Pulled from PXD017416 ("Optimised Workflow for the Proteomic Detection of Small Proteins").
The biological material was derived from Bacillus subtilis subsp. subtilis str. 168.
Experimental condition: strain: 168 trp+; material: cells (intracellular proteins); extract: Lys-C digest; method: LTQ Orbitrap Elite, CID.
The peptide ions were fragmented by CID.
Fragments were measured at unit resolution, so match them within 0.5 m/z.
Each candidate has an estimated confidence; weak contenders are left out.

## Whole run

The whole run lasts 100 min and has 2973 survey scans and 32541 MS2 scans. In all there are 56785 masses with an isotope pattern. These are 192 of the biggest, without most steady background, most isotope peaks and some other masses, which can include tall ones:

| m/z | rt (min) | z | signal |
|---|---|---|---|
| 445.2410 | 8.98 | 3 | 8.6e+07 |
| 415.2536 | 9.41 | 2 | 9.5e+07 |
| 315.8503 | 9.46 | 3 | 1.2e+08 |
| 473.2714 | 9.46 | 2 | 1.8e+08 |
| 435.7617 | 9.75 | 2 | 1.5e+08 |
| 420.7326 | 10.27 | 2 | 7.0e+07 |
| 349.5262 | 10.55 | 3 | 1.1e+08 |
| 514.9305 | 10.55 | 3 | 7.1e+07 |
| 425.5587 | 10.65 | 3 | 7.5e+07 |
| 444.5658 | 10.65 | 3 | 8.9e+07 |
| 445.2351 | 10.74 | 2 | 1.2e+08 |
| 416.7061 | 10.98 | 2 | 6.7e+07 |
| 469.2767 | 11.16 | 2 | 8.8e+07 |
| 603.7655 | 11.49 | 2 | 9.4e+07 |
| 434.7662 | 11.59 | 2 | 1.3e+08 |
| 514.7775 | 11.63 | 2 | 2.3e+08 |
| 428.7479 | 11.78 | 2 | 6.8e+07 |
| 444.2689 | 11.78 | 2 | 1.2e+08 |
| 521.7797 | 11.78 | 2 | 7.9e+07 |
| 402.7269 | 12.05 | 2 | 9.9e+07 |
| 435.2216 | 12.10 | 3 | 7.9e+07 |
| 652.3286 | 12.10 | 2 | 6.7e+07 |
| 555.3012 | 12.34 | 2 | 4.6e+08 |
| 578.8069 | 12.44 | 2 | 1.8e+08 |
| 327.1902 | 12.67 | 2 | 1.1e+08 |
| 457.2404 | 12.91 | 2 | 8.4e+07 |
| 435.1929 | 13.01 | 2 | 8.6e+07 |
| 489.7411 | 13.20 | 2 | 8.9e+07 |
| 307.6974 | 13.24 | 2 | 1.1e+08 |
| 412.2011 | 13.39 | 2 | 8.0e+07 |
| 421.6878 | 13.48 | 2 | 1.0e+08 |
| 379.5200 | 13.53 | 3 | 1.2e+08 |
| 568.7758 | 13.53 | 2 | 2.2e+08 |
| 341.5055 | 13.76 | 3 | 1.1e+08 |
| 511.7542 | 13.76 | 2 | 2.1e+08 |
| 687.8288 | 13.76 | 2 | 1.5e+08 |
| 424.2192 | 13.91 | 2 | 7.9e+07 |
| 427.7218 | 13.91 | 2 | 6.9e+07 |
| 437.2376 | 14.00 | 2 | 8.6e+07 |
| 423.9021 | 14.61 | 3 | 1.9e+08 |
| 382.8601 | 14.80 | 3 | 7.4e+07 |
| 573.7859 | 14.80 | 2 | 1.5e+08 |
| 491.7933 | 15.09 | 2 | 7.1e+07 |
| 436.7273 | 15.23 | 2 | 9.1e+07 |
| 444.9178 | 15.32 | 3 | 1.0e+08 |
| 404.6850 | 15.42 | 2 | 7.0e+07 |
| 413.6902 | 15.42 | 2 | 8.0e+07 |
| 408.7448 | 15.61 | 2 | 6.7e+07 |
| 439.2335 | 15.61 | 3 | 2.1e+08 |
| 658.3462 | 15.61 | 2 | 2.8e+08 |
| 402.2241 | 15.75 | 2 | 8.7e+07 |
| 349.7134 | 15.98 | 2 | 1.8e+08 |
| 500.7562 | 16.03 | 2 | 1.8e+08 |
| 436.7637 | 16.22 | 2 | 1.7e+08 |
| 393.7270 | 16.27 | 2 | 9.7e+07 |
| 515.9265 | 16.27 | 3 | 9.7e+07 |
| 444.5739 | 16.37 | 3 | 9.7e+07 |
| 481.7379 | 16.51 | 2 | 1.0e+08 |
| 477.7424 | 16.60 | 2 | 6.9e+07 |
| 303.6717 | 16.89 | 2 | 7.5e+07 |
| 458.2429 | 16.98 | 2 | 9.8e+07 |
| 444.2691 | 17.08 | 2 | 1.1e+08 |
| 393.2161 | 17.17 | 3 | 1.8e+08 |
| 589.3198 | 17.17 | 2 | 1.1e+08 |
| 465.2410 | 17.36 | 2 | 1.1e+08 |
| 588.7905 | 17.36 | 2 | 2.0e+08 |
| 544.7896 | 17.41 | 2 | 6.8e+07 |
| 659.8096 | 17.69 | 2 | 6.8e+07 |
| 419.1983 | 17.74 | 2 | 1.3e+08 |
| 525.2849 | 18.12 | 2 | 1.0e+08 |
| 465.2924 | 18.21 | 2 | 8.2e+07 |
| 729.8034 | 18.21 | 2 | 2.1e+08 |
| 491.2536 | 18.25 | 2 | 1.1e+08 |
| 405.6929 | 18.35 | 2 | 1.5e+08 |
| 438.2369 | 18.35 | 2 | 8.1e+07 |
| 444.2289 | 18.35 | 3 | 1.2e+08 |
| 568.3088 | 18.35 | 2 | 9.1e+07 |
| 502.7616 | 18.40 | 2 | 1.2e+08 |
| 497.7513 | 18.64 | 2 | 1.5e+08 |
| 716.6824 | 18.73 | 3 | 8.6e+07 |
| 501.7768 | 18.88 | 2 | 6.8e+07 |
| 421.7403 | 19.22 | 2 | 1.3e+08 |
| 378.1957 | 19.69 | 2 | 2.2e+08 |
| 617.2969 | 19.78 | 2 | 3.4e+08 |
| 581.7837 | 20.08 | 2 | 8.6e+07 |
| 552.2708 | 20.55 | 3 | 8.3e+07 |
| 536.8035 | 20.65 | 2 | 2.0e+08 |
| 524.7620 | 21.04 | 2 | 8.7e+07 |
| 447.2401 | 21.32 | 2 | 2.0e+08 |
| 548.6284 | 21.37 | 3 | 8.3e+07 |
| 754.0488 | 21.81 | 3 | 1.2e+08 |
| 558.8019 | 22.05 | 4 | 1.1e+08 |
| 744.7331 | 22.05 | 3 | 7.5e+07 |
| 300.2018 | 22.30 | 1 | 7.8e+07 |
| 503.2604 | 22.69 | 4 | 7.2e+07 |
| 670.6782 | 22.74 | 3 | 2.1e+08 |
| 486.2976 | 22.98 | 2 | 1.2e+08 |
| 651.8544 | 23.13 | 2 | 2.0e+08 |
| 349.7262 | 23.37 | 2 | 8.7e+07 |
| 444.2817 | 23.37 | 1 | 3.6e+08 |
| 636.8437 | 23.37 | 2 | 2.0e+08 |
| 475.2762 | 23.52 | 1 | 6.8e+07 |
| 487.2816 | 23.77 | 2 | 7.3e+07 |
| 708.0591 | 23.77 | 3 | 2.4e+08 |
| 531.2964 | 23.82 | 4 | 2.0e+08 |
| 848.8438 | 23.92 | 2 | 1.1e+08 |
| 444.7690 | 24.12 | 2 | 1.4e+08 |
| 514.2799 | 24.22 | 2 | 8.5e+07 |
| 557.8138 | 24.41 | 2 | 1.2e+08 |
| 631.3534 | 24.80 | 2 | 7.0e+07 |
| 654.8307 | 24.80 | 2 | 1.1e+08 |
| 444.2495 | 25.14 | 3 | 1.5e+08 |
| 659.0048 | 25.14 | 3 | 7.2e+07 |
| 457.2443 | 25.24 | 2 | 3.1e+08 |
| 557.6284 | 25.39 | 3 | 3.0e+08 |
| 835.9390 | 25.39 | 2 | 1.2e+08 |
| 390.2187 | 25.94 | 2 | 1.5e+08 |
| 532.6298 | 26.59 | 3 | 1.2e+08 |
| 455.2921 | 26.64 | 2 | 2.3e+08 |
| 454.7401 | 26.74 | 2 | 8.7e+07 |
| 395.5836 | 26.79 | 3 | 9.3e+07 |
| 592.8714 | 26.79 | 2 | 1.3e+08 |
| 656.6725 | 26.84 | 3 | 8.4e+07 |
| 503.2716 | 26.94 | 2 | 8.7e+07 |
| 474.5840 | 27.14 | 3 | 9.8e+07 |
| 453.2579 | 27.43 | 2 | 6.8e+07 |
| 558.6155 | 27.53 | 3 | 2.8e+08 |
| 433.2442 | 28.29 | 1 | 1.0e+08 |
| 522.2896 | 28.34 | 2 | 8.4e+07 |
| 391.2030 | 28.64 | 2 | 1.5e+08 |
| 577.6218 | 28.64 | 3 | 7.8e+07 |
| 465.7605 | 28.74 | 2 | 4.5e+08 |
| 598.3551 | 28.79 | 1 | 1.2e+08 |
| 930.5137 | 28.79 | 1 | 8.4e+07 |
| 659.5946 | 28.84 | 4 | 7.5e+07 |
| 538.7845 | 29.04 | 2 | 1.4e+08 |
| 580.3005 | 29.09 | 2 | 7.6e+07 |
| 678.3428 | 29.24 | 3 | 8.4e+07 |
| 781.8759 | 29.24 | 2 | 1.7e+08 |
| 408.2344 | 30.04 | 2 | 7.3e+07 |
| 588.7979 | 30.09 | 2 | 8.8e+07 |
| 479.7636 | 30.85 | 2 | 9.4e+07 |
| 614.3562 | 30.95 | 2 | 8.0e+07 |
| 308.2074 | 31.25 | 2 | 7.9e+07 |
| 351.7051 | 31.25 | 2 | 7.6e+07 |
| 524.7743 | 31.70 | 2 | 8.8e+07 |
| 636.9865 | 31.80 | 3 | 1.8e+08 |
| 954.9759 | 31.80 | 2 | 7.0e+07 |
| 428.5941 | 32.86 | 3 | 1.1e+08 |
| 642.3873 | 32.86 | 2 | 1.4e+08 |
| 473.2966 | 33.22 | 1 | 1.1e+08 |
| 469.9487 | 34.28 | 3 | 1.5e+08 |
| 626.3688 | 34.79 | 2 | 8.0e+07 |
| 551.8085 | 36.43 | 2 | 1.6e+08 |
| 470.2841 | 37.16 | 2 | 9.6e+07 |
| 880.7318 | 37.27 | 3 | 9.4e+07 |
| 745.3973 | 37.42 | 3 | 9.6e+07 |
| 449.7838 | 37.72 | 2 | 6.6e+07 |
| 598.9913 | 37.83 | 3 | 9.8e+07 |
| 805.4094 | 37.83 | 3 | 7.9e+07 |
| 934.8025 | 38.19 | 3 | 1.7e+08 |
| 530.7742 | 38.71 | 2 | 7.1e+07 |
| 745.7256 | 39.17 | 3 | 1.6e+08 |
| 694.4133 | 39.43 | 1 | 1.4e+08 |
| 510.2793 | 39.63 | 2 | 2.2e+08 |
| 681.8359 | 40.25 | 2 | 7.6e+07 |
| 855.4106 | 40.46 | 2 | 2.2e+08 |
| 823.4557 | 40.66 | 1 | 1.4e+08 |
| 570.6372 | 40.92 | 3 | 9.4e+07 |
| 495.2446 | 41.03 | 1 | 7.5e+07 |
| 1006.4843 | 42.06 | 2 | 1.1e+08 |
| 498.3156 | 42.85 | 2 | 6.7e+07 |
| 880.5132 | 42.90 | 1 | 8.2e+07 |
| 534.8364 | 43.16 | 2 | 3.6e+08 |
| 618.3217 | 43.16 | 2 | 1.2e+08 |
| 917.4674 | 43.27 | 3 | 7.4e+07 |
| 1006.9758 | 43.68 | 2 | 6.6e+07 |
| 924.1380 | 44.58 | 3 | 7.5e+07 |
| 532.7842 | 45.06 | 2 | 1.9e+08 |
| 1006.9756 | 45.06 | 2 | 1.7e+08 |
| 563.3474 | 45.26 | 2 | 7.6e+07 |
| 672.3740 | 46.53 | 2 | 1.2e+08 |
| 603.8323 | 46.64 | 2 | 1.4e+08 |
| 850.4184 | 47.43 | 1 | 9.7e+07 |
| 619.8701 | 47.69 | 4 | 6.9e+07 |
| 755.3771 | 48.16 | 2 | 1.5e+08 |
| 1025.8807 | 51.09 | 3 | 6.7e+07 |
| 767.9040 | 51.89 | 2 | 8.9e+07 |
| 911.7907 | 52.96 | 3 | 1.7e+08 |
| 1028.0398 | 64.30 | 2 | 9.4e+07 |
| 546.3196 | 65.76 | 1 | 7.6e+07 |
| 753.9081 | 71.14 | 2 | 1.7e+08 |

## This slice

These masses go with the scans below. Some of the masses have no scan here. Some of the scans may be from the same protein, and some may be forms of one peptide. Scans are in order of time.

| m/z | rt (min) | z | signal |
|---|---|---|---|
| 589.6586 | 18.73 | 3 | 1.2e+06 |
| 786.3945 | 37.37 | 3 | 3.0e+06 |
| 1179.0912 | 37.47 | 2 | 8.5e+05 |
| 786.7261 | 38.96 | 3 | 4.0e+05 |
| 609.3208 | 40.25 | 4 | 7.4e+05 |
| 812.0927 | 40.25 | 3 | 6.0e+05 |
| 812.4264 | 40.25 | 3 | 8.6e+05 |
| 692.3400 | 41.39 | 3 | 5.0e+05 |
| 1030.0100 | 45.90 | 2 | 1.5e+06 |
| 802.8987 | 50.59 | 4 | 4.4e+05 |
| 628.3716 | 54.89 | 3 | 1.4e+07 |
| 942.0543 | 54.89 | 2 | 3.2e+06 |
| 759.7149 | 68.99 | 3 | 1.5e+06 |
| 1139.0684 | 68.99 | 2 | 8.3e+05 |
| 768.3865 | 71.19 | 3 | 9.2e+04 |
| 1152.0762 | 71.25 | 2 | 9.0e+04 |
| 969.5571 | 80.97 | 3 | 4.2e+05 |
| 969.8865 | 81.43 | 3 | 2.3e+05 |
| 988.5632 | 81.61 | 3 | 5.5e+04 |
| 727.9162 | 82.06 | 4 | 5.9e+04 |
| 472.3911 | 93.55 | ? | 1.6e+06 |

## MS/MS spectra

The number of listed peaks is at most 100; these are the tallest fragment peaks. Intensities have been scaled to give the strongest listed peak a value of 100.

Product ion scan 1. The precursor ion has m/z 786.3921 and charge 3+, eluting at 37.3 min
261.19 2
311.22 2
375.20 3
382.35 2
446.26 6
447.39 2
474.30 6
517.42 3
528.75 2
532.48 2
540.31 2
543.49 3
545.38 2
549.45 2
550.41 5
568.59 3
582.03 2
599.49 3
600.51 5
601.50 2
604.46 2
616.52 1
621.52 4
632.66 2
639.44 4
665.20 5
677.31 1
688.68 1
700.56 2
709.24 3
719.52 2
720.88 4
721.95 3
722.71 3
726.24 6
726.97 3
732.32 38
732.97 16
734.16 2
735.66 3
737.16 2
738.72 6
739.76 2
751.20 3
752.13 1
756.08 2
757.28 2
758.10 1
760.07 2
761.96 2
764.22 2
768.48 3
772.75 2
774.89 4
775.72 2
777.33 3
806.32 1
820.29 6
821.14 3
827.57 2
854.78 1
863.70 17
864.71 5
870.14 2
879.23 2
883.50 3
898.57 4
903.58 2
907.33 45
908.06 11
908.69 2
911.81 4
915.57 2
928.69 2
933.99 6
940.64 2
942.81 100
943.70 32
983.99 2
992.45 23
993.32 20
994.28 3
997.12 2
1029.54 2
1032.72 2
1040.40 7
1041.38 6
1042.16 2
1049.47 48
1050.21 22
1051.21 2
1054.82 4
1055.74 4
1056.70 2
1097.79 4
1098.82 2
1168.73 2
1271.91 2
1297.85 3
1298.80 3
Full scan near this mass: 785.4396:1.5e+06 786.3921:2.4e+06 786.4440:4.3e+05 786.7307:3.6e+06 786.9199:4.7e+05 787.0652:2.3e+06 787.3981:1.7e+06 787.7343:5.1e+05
Identified fragments: y8 (915.57); y14++ (863.70); y15++ (907.33); y16++ (942.81); y17++ (992.45); y19+++ (732.32); b3 (375.20); b4 (474.30); b7 (719.52); b18++ or y18++ (1049.47)
Ranked matches:
  YPNVASSYFREQGEQVEIIK: fairly high, 90%

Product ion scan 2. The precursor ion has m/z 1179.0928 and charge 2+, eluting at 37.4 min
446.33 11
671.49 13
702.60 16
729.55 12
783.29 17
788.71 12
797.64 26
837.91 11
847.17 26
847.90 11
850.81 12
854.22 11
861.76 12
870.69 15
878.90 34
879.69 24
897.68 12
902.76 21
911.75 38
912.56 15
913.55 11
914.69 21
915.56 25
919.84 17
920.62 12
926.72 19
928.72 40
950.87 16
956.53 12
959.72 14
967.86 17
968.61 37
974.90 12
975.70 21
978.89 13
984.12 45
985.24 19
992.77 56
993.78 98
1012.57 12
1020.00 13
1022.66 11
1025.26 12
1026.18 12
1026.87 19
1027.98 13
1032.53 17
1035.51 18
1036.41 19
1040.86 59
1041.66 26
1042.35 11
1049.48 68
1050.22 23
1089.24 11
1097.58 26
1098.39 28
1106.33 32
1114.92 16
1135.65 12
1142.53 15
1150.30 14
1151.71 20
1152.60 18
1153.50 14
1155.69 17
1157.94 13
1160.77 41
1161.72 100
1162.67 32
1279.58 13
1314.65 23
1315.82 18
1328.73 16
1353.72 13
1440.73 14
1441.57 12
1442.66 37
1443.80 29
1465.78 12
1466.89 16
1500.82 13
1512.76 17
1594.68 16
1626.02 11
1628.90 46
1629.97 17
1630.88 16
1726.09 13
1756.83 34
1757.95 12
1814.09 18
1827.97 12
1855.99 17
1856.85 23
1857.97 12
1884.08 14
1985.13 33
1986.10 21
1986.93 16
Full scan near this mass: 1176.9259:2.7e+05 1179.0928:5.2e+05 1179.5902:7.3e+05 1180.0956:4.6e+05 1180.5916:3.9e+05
Identified fragments: y6 (729.55); y8 (915.56); y11 (1328.73); y14 (1726.09); y16 (1884.08); b11 (1314.65); b12 (1442.66); b14 (1628.90); b15 (1756.83); b15++ (878.90); b16 (1855.99); b16++ (928.72); b17 (1985.13); b19++ (1106.33); b9-NH3 (1012.57); a4 (446.33); y18++ or b18++ (1049.48); b11 isotope (1315.82); b12 isotope (1443.80); b14 isotope (1629.97); b15 isotope (1757.95); b16 isotope (1856.85); b17 isotope (1986.10)
Ranked matches:
  YPNVASSYFREQGEQVEIIK: high, 98%

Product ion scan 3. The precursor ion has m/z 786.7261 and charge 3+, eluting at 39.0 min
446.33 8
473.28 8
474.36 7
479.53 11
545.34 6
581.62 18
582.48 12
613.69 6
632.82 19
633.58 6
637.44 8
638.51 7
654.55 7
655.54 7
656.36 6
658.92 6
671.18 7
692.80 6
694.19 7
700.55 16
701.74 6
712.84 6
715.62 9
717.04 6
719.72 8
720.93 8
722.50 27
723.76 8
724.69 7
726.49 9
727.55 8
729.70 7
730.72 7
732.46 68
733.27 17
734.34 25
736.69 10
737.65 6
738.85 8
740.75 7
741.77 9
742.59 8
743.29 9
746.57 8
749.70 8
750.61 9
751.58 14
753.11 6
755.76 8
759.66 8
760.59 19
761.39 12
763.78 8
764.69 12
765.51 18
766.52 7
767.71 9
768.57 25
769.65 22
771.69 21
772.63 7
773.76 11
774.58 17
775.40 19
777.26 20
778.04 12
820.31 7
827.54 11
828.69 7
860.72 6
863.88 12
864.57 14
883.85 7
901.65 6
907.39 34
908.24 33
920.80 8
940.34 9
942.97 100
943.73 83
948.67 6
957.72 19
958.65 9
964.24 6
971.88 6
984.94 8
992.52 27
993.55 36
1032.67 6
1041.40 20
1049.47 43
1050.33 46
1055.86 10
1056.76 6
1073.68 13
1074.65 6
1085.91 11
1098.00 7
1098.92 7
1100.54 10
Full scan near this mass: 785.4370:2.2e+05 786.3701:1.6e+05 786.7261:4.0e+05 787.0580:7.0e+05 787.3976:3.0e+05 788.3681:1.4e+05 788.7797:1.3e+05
Relative to scan 1, the neutral mass is about 1.00 Da heavier. Shared peaks include that scan's y14++, y15++, y16++, y17++ and y19+++.
Identified fragments: y12++ (738.85); y14++ (863.88); y15++ (907.39); y16++ (942.97); y17++ (992.52); y18++ (1049.47); y19+++ (732.46); b5 (545.34); b12++ (722.50); b17++ (993.55); b18++ (1050.33)
Ranked matches:
  YPNVASSYFREQ(+0.98)GEQVEIIK: medium, 75%
  YPNVASSYFREQGEQ(+0.98)VEIIK: very low, 20%
The fragments leave the site open.

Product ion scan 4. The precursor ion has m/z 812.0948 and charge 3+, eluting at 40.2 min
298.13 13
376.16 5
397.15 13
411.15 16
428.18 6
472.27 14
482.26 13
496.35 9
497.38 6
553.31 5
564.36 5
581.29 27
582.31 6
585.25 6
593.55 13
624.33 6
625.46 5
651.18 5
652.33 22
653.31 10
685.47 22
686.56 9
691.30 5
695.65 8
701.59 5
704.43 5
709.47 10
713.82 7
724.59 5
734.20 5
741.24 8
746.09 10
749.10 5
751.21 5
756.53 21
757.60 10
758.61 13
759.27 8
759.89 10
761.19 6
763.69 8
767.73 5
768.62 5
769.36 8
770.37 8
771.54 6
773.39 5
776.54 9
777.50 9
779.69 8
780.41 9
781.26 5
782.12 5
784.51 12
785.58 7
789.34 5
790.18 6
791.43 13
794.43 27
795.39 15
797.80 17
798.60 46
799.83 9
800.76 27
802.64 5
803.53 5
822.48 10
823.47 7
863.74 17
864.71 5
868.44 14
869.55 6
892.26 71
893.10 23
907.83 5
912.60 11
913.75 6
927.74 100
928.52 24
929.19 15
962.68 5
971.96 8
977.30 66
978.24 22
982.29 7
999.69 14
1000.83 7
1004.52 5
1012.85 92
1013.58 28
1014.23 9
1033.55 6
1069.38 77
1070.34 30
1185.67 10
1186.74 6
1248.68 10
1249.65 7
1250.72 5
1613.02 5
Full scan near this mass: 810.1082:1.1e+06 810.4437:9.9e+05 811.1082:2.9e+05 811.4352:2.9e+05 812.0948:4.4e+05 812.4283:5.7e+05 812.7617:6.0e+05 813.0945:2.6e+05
Identified fragments: y6 (685.47); y7 (756.53); y9 (912.60); y10 (999.69); y11 (1185.67); y11++ (593.55); y13++ (701.59); y14++ (758.61); y16++ (863.74); y17++ (892.26); y18++ (927.74); y19++ (977.30); y20++ (1012.85); y21++ (1069.38); b2 (298.13); b3 (411.15); b4 (482.26); b5 (581.29); b6 (652.33); b8 (822.48); b10 (1033.55); b7-H2O (691.30); a5 (553.31); a6 (624.33); a8 (794.43); b13-H2O++ or b7 (709.47); b5 isotope (582.31); b6 isotope (653.31); y6 isotope (686.56); y7 isotope (757.60); y9 isotope (913.75); y10 isotope (1000.83); y11 isotope (1186.74)
Ranked matches:
  C(+57.02)HLAVAGLPNTDWSGVAPRIATK: high, 99%

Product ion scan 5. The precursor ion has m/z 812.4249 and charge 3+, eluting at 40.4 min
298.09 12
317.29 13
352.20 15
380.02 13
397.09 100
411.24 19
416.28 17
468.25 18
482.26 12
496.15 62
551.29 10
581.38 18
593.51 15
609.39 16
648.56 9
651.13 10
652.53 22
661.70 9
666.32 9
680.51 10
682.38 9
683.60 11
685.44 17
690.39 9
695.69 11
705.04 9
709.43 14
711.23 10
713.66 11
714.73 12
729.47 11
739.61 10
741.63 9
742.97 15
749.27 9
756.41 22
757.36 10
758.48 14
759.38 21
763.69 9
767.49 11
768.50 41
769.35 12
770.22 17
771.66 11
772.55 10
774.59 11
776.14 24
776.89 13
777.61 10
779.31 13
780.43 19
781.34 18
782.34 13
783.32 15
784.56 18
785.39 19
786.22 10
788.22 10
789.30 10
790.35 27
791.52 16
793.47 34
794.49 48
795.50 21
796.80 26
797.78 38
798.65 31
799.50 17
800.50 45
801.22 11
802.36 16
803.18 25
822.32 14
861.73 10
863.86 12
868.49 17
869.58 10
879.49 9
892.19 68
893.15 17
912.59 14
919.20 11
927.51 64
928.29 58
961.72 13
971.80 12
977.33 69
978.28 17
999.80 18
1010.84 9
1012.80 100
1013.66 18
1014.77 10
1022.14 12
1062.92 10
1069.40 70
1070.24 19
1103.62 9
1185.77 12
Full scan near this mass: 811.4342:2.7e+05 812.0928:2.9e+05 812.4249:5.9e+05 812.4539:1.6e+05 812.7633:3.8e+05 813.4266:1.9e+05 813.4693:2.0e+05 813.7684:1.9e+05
Identified fragments: y6 (685.44); y7 (756.41); y9 (912.59); y10 (999.80); y11 (1185.77); y11++ (593.51); y12++ (651.13); y14++ (758.48); y17++ (892.19); y18++ (927.51); y19++ (977.33); y20++ (1012.80); y21++ (1069.40); b2 (298.09); b3 (411.24); b4 (482.26); b5 (581.38); b7 (709.43); y7 isotope (757.36)
Ranked matches:
  C(+57.02)HLAVAGLPNTDWSGVAPRIATK as its M+1 isotope: fairly high, 85%
  another sequence or form: very low, 15%

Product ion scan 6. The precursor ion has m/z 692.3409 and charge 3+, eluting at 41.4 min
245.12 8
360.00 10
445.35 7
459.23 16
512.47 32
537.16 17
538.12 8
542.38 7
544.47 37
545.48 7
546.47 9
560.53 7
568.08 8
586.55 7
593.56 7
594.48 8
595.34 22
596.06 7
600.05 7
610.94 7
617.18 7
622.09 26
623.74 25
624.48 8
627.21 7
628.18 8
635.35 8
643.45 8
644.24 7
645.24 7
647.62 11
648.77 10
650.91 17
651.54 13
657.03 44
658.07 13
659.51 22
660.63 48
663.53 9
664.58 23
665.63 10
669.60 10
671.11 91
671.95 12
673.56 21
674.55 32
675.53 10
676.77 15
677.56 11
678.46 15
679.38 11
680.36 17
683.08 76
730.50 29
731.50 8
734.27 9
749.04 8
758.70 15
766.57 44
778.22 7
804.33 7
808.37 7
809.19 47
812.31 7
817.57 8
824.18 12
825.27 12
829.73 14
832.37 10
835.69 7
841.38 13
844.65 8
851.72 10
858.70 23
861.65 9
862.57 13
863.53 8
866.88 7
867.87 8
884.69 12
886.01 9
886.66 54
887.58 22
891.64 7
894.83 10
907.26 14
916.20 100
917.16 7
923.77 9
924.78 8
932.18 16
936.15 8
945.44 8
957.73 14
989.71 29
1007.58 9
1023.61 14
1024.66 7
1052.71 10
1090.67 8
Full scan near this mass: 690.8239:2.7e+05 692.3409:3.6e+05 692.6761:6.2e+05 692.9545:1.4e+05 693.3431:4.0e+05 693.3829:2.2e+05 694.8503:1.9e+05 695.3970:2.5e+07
Identified fragments: y5 (445.35); y6 (544.47); y7 (659.51); y8 (730.50); y9 (829.73); y10 (886.66); y11 (1023.61); y11++ (512.47); y15++ (758.70); y16++ (809.19); y17++ (858.70); y18++ (916.20); y19++ (989.71); b2 (245.12); b4 (459.23); b5 (560.53); b9 (1052.71); b10++ (595.34); b11++ (623.74); b12++ (673.56); b14++ (766.57); b16++ (844.65); b5-H2O (542.38); b6-H2O (643.45); b12-H2O++ (664.58); y6 isotope (545.48); y8 isotope (731.50); y10 isotope (887.58); y11 isotope (1024.66)
Ranked matches:
  PM(+15.99)DVTTYVEHGVADVGIAGK: high, 99%

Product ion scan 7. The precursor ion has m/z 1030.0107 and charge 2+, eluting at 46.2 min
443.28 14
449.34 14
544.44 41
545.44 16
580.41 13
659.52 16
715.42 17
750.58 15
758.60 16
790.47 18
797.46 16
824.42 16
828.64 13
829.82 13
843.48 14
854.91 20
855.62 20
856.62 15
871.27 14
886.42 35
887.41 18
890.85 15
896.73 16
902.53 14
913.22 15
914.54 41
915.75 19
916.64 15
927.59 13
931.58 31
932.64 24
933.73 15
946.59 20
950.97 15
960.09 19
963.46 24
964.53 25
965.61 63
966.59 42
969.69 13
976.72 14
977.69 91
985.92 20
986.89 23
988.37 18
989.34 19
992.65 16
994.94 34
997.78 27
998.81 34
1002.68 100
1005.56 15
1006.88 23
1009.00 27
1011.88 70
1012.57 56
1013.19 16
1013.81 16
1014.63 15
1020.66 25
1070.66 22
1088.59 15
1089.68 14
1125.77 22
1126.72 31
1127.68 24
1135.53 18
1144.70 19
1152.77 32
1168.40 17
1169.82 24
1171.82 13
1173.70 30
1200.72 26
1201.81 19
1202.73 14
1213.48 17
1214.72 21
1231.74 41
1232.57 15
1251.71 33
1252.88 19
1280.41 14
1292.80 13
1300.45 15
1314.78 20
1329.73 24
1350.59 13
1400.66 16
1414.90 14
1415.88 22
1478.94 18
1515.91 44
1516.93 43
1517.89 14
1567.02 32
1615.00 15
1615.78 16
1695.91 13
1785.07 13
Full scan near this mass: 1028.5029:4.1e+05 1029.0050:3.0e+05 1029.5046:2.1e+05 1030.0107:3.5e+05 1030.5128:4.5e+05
Compared with scan 6, the neutral mass is about 15.99 Da lighter. Shared peaks include scan 6's y7 and y10. Shifted by that mass: that scan's b4 to 443.28.
Identified fragments: y7 (659.52); y10 (886.42); y12 (1152.77); y13 (1251.71); y14 (1414.90); y15 (1515.91); b4 (443.28); b10 (1173.70); b12 (1329.73); b13 (1400.66); b15 (1615.00); b17 (1785.07); b7-H2O (790.47); y6 or b5 (544.44); y15++ or b14++ (758.60); y10 isotope (887.41); y13 isotope (1252.88); y15 isotope (1516.93)
Ranked matches:
  PMDVTTYVEHGVADVGIAGK: high, 99%

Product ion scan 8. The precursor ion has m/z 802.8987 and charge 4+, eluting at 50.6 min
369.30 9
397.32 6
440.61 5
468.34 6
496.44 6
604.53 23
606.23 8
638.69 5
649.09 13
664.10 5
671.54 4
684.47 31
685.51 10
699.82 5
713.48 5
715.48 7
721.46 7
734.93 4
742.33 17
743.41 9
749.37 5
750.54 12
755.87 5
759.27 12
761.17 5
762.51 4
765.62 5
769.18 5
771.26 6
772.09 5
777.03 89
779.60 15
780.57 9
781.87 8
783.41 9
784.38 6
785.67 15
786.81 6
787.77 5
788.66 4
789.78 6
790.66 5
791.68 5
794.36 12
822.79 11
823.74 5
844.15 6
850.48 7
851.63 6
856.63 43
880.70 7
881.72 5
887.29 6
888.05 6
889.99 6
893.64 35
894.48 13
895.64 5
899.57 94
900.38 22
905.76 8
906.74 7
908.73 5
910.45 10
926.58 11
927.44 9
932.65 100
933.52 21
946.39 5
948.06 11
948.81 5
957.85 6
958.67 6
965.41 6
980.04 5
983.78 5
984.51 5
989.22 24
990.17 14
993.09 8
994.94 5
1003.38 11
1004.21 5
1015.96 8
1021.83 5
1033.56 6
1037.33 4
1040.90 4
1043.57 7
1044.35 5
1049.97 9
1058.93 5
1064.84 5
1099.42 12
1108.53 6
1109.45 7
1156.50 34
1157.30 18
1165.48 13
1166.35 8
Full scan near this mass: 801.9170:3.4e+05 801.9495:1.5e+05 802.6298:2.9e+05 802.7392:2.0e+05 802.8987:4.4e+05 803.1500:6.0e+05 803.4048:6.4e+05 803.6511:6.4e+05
Identified fragments: y5 (684.47); y6 (783.41); y19+++ (779.60); y20+++ (822.79); y22+++ (899.57); y25+++ (989.22); b20++ (1165.48); b20+++ (777.03); b20-H2O++ or b20-NH3++ (1156.50); y5 isotope (685.51); y6 isotope (784.38)
Ranked matches:
  EN(+0.98)GLVETEHIC(+57.02)DITSRFIVNPVSYRMK: fairly high, 85%
  another sequence or form: very low, 15%

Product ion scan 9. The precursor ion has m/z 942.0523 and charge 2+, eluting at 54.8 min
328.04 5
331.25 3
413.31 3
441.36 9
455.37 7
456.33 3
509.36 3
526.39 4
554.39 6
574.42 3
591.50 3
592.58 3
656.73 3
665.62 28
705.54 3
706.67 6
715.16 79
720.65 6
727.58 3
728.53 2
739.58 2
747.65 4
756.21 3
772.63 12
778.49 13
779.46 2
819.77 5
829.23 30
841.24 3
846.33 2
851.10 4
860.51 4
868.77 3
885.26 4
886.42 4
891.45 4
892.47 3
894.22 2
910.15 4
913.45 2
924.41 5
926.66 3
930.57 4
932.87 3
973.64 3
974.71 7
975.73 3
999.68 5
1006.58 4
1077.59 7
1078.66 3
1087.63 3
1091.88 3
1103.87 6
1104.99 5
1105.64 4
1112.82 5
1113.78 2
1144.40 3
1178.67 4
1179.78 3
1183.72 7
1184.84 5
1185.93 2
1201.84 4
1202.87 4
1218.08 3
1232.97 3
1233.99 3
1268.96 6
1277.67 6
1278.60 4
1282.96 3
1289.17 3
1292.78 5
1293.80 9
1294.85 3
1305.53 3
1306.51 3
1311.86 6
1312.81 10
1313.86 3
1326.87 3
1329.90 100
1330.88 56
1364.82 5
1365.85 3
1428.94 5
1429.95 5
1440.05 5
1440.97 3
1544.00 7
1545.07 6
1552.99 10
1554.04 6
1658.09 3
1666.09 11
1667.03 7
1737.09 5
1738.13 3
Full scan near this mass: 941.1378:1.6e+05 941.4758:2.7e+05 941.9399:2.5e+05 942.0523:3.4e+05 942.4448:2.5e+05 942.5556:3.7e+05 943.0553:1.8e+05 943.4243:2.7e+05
Identified fragments: y5 (591.50); y6 (747.65); y8 (974.71); y11 (1329.90); y11++ (665.62); y12 (1428.94); y12++ (715.16); y13 (1544.00); y13++ (772.63); y14++ (829.23); b4 (455.37); b5 (554.39); b11 (1292.78); b12 (1440.05); b13 (1552.99); b14 (1666.09); b15 (1737.09); y11-H2O (1311.86); y11-NH3 (1312.81); b9-NH3 (1006.58); a5 (526.39); b4 isotope (456.33); y8 isotope (975.73); y11-NH3 isotope (1313.86); y11 isotope (1330.88); y12 isotope (1429.95); b12 isotope (1440.97); y13 isotope (1545.07); b13 isotope (1554.04); b14 isotope (1667.03); b15 isotope (1738.13)
Ranked matches:
  LIIDVPEENLRFILAK: high, 99%

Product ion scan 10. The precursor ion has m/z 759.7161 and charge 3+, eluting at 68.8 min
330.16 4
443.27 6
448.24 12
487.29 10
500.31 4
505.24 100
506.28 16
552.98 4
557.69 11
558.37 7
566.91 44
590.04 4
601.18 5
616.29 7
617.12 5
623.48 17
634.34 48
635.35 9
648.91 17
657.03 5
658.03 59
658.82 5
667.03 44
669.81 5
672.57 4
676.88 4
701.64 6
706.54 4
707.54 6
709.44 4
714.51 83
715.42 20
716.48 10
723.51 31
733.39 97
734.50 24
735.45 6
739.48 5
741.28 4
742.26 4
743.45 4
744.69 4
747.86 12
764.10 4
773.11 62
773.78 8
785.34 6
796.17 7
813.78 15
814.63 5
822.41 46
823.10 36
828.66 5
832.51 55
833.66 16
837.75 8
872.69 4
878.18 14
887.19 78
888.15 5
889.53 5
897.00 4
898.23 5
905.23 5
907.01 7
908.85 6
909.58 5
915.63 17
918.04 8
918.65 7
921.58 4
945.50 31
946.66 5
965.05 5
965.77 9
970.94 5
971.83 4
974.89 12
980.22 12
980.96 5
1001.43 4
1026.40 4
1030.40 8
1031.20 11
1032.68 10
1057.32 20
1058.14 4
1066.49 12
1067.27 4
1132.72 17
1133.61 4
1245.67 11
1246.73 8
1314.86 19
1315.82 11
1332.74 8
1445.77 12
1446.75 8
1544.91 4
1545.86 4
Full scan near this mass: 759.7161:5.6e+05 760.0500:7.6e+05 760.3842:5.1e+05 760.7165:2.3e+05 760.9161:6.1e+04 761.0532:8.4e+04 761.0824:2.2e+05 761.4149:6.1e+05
Identified fragments: y4 (448.24); y5 (505.24); y6 (634.34); y7 (733.39); y8 (832.51); y9 (945.50); y10 (1032.68); y15++ (796.17); y17++ (918.04); y18++ (974.89); b3 (330.16); b4 (443.27); b8 (889.53); b10++ (566.91); b11 (1245.67); b11++ (623.48); b12 (1332.74); b12++ (667.03); b13 (1445.77); b13++ (723.51); b14 (1544.91); b14++ (773.11); b15++ (822.41); b16++ (887.19); b17++ (915.63); b18++ (980.22); b20++ (1066.49); y6-H2O (616.29); y18-H2O++ (965.77); b10-H2O++ (557.69); b12-H2O++ (658.03); b13-H2O++ (714.51); b16-H2O++ (878.18); b20-H2O++ (1057.32); y5-H2O or y14+++ (487.29); y5 isotope (506.28); y6 isotope (635.35); y7 isotope (734.50); y8 isotope (833.66); y9 isotope (946.66); b11 isotope (1246.73); b13 isotope (1446.75); b14 isotope (1545.86)
Ranked matches:
  DDVIDEMASRLSLVVEGETAK: high, 99%

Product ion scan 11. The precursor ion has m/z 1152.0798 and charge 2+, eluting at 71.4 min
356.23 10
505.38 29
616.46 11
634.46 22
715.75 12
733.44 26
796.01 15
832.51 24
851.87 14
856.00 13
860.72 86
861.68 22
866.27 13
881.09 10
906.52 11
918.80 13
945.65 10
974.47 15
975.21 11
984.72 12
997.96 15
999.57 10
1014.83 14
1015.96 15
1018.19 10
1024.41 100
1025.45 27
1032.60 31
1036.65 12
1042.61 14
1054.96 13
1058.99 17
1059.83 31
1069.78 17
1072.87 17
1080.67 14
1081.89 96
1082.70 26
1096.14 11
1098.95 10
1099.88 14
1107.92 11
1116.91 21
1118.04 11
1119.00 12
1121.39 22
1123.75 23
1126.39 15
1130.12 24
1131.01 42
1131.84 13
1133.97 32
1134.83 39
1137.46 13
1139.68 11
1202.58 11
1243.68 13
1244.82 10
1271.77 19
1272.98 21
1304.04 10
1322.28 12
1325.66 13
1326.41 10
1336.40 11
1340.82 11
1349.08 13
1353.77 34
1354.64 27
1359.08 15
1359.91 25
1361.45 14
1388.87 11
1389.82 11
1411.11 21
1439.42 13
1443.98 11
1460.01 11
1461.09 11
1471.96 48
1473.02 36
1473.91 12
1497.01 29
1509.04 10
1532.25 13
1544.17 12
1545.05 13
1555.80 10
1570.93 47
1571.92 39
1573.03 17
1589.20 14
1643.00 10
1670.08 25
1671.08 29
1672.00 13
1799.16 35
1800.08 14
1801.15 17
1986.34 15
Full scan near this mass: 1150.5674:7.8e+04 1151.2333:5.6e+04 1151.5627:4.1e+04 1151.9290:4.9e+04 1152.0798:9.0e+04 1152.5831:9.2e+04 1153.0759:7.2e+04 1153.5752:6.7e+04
Against scan 10, this peptide measures about 26.02 Da heavier. The peaks in common include scan 10's y5, y6, y7, y8, y9, y10 and y15++. Moved by the same mass: that scan's b3 to 356.23, b11 to 1271.77, b13 to 1471.96, b14 to 1570.93.
Identified fragments: y5 (505.38); y6 (634.46); y7 (733.44); y8 (832.51); y9 (945.65); y10 (1032.60); y13 (1388.87); y14 (1460.01); y15++ (796.01); y16++ (860.72); y19++ (1024.41); y20++ (1081.89); b3 (356.23); b11 (1271.77); b13 (1471.96); b14 (1570.93); b15 (1670.08); b16 (1799.16); y6-H2O (616.46); b12-H2O (1340.82); y13 isotope (1389.82); y14 isotope (1461.09); b13 isotope (1473.02); b14 isotope (1571.92); b15 isotope (1671.08); b16 isotope (1800.08)
Ranked matches:
  (+26.02)-DDVIDEMASRLSLVVEGETAK: fairly high, 90%

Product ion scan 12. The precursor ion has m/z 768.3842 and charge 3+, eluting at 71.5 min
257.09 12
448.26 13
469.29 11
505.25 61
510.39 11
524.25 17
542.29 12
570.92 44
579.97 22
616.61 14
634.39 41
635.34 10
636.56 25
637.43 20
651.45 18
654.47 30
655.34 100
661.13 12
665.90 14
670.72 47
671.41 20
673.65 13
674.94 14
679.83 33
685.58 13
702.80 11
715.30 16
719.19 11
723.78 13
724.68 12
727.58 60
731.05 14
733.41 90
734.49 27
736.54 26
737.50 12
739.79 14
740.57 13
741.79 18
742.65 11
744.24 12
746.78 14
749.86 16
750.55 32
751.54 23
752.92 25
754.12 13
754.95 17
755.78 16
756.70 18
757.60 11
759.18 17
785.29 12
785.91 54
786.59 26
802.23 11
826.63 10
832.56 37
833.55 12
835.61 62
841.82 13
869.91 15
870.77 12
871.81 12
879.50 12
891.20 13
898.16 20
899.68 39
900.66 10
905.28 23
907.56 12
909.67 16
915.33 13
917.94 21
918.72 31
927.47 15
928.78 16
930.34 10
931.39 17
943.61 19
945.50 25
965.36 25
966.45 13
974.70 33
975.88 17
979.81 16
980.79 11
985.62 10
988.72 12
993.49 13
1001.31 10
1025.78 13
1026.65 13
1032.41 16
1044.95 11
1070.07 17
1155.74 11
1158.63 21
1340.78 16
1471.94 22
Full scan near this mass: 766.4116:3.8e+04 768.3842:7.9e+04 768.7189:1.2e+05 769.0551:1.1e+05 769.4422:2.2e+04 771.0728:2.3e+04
Same neutral mass as scan 11, in a different charge state and at about the same time. The peaks in common include that scan's b13, y5, y6, y7, y8, y9 and y10.
Identified fragments: y4 (448.26); y5 (505.25); y6 (634.39); y7 (733.41); y8 (832.56); y9 (945.50); y10 (1032.41); y12++ (651.45); y17++ (917.94); y18++ (974.70); b2 (257.09); b4 (469.29); b8 (915.33); b10 (1158.63); b10++ (579.97); b11++ (636.56); b12++ (679.83); b13 (1471.94); b13++ (736.54); b14++ (785.91); b15++ (835.61); b16++ (899.68); b17++ (928.78); b10-H2O++ (570.92); b13-H2O++ (727.58); y6 isotope (635.34); y7 isotope (734.49); y8 isotope (833.55)
Ranked matches:
  (+26.02)-DDVIDEMASRLSLVVEGETAK: medium, 65%
  another sequence or form: very low, 35%

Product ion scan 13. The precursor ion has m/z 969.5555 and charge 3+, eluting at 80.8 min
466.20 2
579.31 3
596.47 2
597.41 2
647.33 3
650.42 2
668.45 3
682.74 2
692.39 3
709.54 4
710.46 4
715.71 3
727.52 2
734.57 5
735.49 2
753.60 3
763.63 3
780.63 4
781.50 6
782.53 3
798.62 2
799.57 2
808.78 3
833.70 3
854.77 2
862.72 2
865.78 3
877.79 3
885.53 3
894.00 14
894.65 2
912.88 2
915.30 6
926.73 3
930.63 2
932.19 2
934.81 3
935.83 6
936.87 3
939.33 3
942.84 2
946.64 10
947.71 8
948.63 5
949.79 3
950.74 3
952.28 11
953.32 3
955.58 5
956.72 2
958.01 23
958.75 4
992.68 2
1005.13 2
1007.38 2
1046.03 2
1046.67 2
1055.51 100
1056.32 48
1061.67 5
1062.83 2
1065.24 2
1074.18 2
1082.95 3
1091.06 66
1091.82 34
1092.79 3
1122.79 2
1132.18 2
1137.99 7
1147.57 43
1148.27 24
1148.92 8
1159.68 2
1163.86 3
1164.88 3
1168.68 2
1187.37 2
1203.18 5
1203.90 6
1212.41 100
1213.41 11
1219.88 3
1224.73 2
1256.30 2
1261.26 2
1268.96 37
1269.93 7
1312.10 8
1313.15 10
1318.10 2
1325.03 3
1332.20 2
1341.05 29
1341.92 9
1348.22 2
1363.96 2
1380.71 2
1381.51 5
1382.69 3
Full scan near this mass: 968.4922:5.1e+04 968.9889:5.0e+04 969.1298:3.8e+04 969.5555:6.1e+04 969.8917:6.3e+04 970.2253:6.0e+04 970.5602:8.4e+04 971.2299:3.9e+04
Identified fragments: y6 (647.33); y9 (946.64); y10 (1061.67); y20++ (1055.51); y21++ (1091.06); y22++ (1147.57); y25++ (1312.10); y17++ or y26+++ (894.00); y9 isotope (947.71); y10 isotope (1062.83)
Ranked matches:
  LNGSIELAPLIGLADRIVDIVSTGQTLK: high, 99%

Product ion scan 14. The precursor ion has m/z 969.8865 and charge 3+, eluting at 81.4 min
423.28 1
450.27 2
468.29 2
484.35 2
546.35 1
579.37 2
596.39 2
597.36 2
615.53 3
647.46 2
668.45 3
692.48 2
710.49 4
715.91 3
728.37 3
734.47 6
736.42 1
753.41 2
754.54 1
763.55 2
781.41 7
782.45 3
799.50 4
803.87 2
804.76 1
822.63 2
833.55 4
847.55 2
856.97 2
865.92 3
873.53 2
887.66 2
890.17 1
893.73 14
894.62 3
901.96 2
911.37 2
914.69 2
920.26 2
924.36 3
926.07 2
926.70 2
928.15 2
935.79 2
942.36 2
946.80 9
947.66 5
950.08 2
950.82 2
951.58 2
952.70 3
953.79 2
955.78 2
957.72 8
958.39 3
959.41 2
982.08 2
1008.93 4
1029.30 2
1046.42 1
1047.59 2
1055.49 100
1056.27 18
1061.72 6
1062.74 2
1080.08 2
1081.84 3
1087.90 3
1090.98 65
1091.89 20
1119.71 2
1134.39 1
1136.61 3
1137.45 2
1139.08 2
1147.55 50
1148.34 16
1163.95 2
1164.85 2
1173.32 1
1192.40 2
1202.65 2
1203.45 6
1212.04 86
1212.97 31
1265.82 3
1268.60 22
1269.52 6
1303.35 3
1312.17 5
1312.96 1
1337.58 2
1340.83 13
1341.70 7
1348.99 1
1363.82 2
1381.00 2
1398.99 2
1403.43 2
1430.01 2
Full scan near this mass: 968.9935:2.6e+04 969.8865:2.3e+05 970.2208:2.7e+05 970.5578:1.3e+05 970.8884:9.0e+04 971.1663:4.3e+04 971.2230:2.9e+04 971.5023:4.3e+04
Relative to scan 13, the neutral mass is about 0.99 Da heavier. The peaks in common include scan 13's y6, y9, y10, y20++, y21++ and y22++.
Identified fragments: y6 (647.46); y7 (734.47); y8 (833.55); y9 (946.80); y10 (1061.72); y17++ (893.73); y20++ (1055.49); y21++ (1090.98); y22++ (1147.55); y23++ (1212.04); y24++ (1268.60); b7 (728.37); b8 (799.50); b21++ (1087.90); b5-H2O (468.29); b7-H2O (710.49); y9 isotope (947.66); y10 isotope (1062.74)
Ranked matches:
  LN(+0.98)GSIELAPLIGLADRIVDIVSTGQTLK: medium, 70%
  another sequence or form: very low, 30%

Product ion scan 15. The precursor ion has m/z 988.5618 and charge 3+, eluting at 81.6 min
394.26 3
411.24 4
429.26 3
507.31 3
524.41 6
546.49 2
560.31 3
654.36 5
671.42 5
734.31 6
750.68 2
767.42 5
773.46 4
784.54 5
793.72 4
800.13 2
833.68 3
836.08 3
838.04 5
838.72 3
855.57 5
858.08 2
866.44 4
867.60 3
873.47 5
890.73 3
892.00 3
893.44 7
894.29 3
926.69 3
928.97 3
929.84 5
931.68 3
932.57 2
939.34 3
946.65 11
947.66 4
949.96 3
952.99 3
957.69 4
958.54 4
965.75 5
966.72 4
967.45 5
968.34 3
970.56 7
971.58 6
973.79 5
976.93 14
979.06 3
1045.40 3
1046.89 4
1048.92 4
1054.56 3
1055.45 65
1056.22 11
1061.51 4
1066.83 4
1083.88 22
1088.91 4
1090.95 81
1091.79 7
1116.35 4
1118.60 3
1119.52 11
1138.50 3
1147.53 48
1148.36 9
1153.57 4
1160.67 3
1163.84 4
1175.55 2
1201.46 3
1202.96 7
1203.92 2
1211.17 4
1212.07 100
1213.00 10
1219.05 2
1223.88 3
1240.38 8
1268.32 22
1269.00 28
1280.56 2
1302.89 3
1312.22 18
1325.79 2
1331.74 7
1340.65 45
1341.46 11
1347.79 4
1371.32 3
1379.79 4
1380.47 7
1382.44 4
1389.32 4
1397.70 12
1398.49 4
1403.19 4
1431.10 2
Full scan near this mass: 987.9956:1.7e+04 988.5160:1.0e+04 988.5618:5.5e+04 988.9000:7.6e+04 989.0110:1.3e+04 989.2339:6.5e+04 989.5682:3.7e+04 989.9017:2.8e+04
Compared with scan 13, this peptide measures about 57.02 Da heavier. Shared peaks include scan 13's y9, y10, y20++, y21++, y22++ and y25++.
Identified fragments: y7 (734.31); y9 (946.65); y10 (1061.51); y20++ (1055.45); y21++ (1090.95); y22++ (1147.53); y23++ (1212.07); y24++ (1268.32); y25++ (1312.22); y26++ (1340.65); y27++ (1397.70); b4 (429.26); b6 (671.42); b7 (784.54); b8 (855.57); y9 isotope (947.66)
Ranked matches:
  (+57.02)-LNGSIELAPLIGLADRIVDIVSTGQTLK: medium, 70%
  another sequence or form: very low, 30%

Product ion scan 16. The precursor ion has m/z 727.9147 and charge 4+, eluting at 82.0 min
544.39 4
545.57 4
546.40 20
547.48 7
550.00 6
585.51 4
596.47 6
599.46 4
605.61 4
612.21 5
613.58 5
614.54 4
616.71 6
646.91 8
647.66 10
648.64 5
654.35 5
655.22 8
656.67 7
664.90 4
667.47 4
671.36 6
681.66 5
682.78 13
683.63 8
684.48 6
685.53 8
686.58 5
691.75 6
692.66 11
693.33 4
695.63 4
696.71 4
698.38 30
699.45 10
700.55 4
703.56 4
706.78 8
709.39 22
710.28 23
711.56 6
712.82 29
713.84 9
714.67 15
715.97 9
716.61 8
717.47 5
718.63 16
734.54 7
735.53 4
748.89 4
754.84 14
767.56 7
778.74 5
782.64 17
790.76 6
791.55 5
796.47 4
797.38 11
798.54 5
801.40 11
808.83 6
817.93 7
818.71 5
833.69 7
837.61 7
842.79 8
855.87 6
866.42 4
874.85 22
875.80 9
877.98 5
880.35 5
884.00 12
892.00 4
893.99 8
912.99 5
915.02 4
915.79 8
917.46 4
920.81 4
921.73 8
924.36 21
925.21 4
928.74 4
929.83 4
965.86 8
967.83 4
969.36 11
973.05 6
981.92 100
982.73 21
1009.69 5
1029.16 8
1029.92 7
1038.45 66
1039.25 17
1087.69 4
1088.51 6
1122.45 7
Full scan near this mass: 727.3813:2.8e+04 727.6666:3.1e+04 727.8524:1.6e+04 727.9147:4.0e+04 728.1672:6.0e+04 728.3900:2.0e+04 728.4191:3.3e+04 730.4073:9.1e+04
Identified fragments: y5 (546.40); y13++ (715.97); y17++ (893.99); b14++ (682.78); b17++ (874.85); b19++ (981.92); b20++ (1038.45); b7-H2O (710.28); y5 isotope (547.48)
Ranked matches:
  LN(+0.98)GSIELAPLIGLADR(+0.98)IVDIVSTGQTLK: very low, 30%
  LN(+0.98)GSIELAPLIGLADRIVDIVSTGQTLK as its M+1 isotope: very low, 10%
  another sequence or form: low, 60%

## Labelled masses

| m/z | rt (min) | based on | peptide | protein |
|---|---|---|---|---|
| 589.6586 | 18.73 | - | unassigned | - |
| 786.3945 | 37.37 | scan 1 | YPNVASSYFREQGEQVEIIK | hisG |
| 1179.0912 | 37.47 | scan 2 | YPNVASSYFREQGEQVEIIK | hisG |
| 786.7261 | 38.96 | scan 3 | YPNVASSYFREQ(+0.98)GEQVEIIK (site uncertain) | hisG |
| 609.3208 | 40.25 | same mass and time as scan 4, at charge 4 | C(+57.02)HLAVAGLPNTDWSGVAPRIATK | hisG |
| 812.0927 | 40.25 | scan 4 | C(+57.02)HLAVAGLPNTDWSGVAPRIATK | hisG |
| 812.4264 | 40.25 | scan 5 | C(+57.02)HLAVAGLPNTDWSGVAPRIATK as its M+1 isotope | hisG |
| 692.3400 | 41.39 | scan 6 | PM(+15.99)DVTTYVEHGVADVGIAGK | hisG |
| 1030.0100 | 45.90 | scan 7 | PMDVTTYVEHGVADVGIAGK | hisG |
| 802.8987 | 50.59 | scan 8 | EN(+0.98)GLVETEHIC(+57.02)DITSRFIVNPVSYRMK | hisG |
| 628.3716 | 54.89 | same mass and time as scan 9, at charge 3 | LIIDVPEENLRFILAK | hisG |
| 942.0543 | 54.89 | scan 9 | LIIDVPEENLRFILAK | hisG |
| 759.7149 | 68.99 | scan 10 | DDVIDEMASRLSLVVEGETAK | hisG |
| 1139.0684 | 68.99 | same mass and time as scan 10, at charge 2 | DDVIDEMASRLSLVVEGETAK | hisG |
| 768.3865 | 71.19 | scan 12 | (+26.02)-DDVIDEMASRLSLVVEGETAK (uncertain) | hisG, if the peptide is right |
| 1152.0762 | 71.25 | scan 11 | (+26.02)-DDVIDEMASRLSLVVEGETAK | hisG |
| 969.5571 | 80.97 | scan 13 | LNGSIELAPLIGLADRIVDIVSTGQTLK | hisG |
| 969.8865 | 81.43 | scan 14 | LN(+0.98)GSIELAPLIGLADRIVDIVSTGQTLK (uncertain) | hisG, if the peptide is right |
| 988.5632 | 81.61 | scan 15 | (+57.02)-LNGSIELAPLIGLADRIVDIVSTGQTLK (uncertain) | hisG, if the peptide is right |
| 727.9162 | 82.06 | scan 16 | LN(+0.98)GSIELAPLIGLADR(+0.98)IVDIVSTGQTLK (only a guess) | hisG, if the peptide is right |
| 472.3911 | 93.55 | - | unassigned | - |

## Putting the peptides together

- Scans 1, 2, 3, 4, 5, 6, 7, 8, 9, 10, 11 and 13: 7 peptides of ATP phosphoribosyltransferase (hisG, O34520). These scans cover residues 39-74 and 95-213 of its 213 residues. Scans 12, 14, 15 and 16 may belong here too.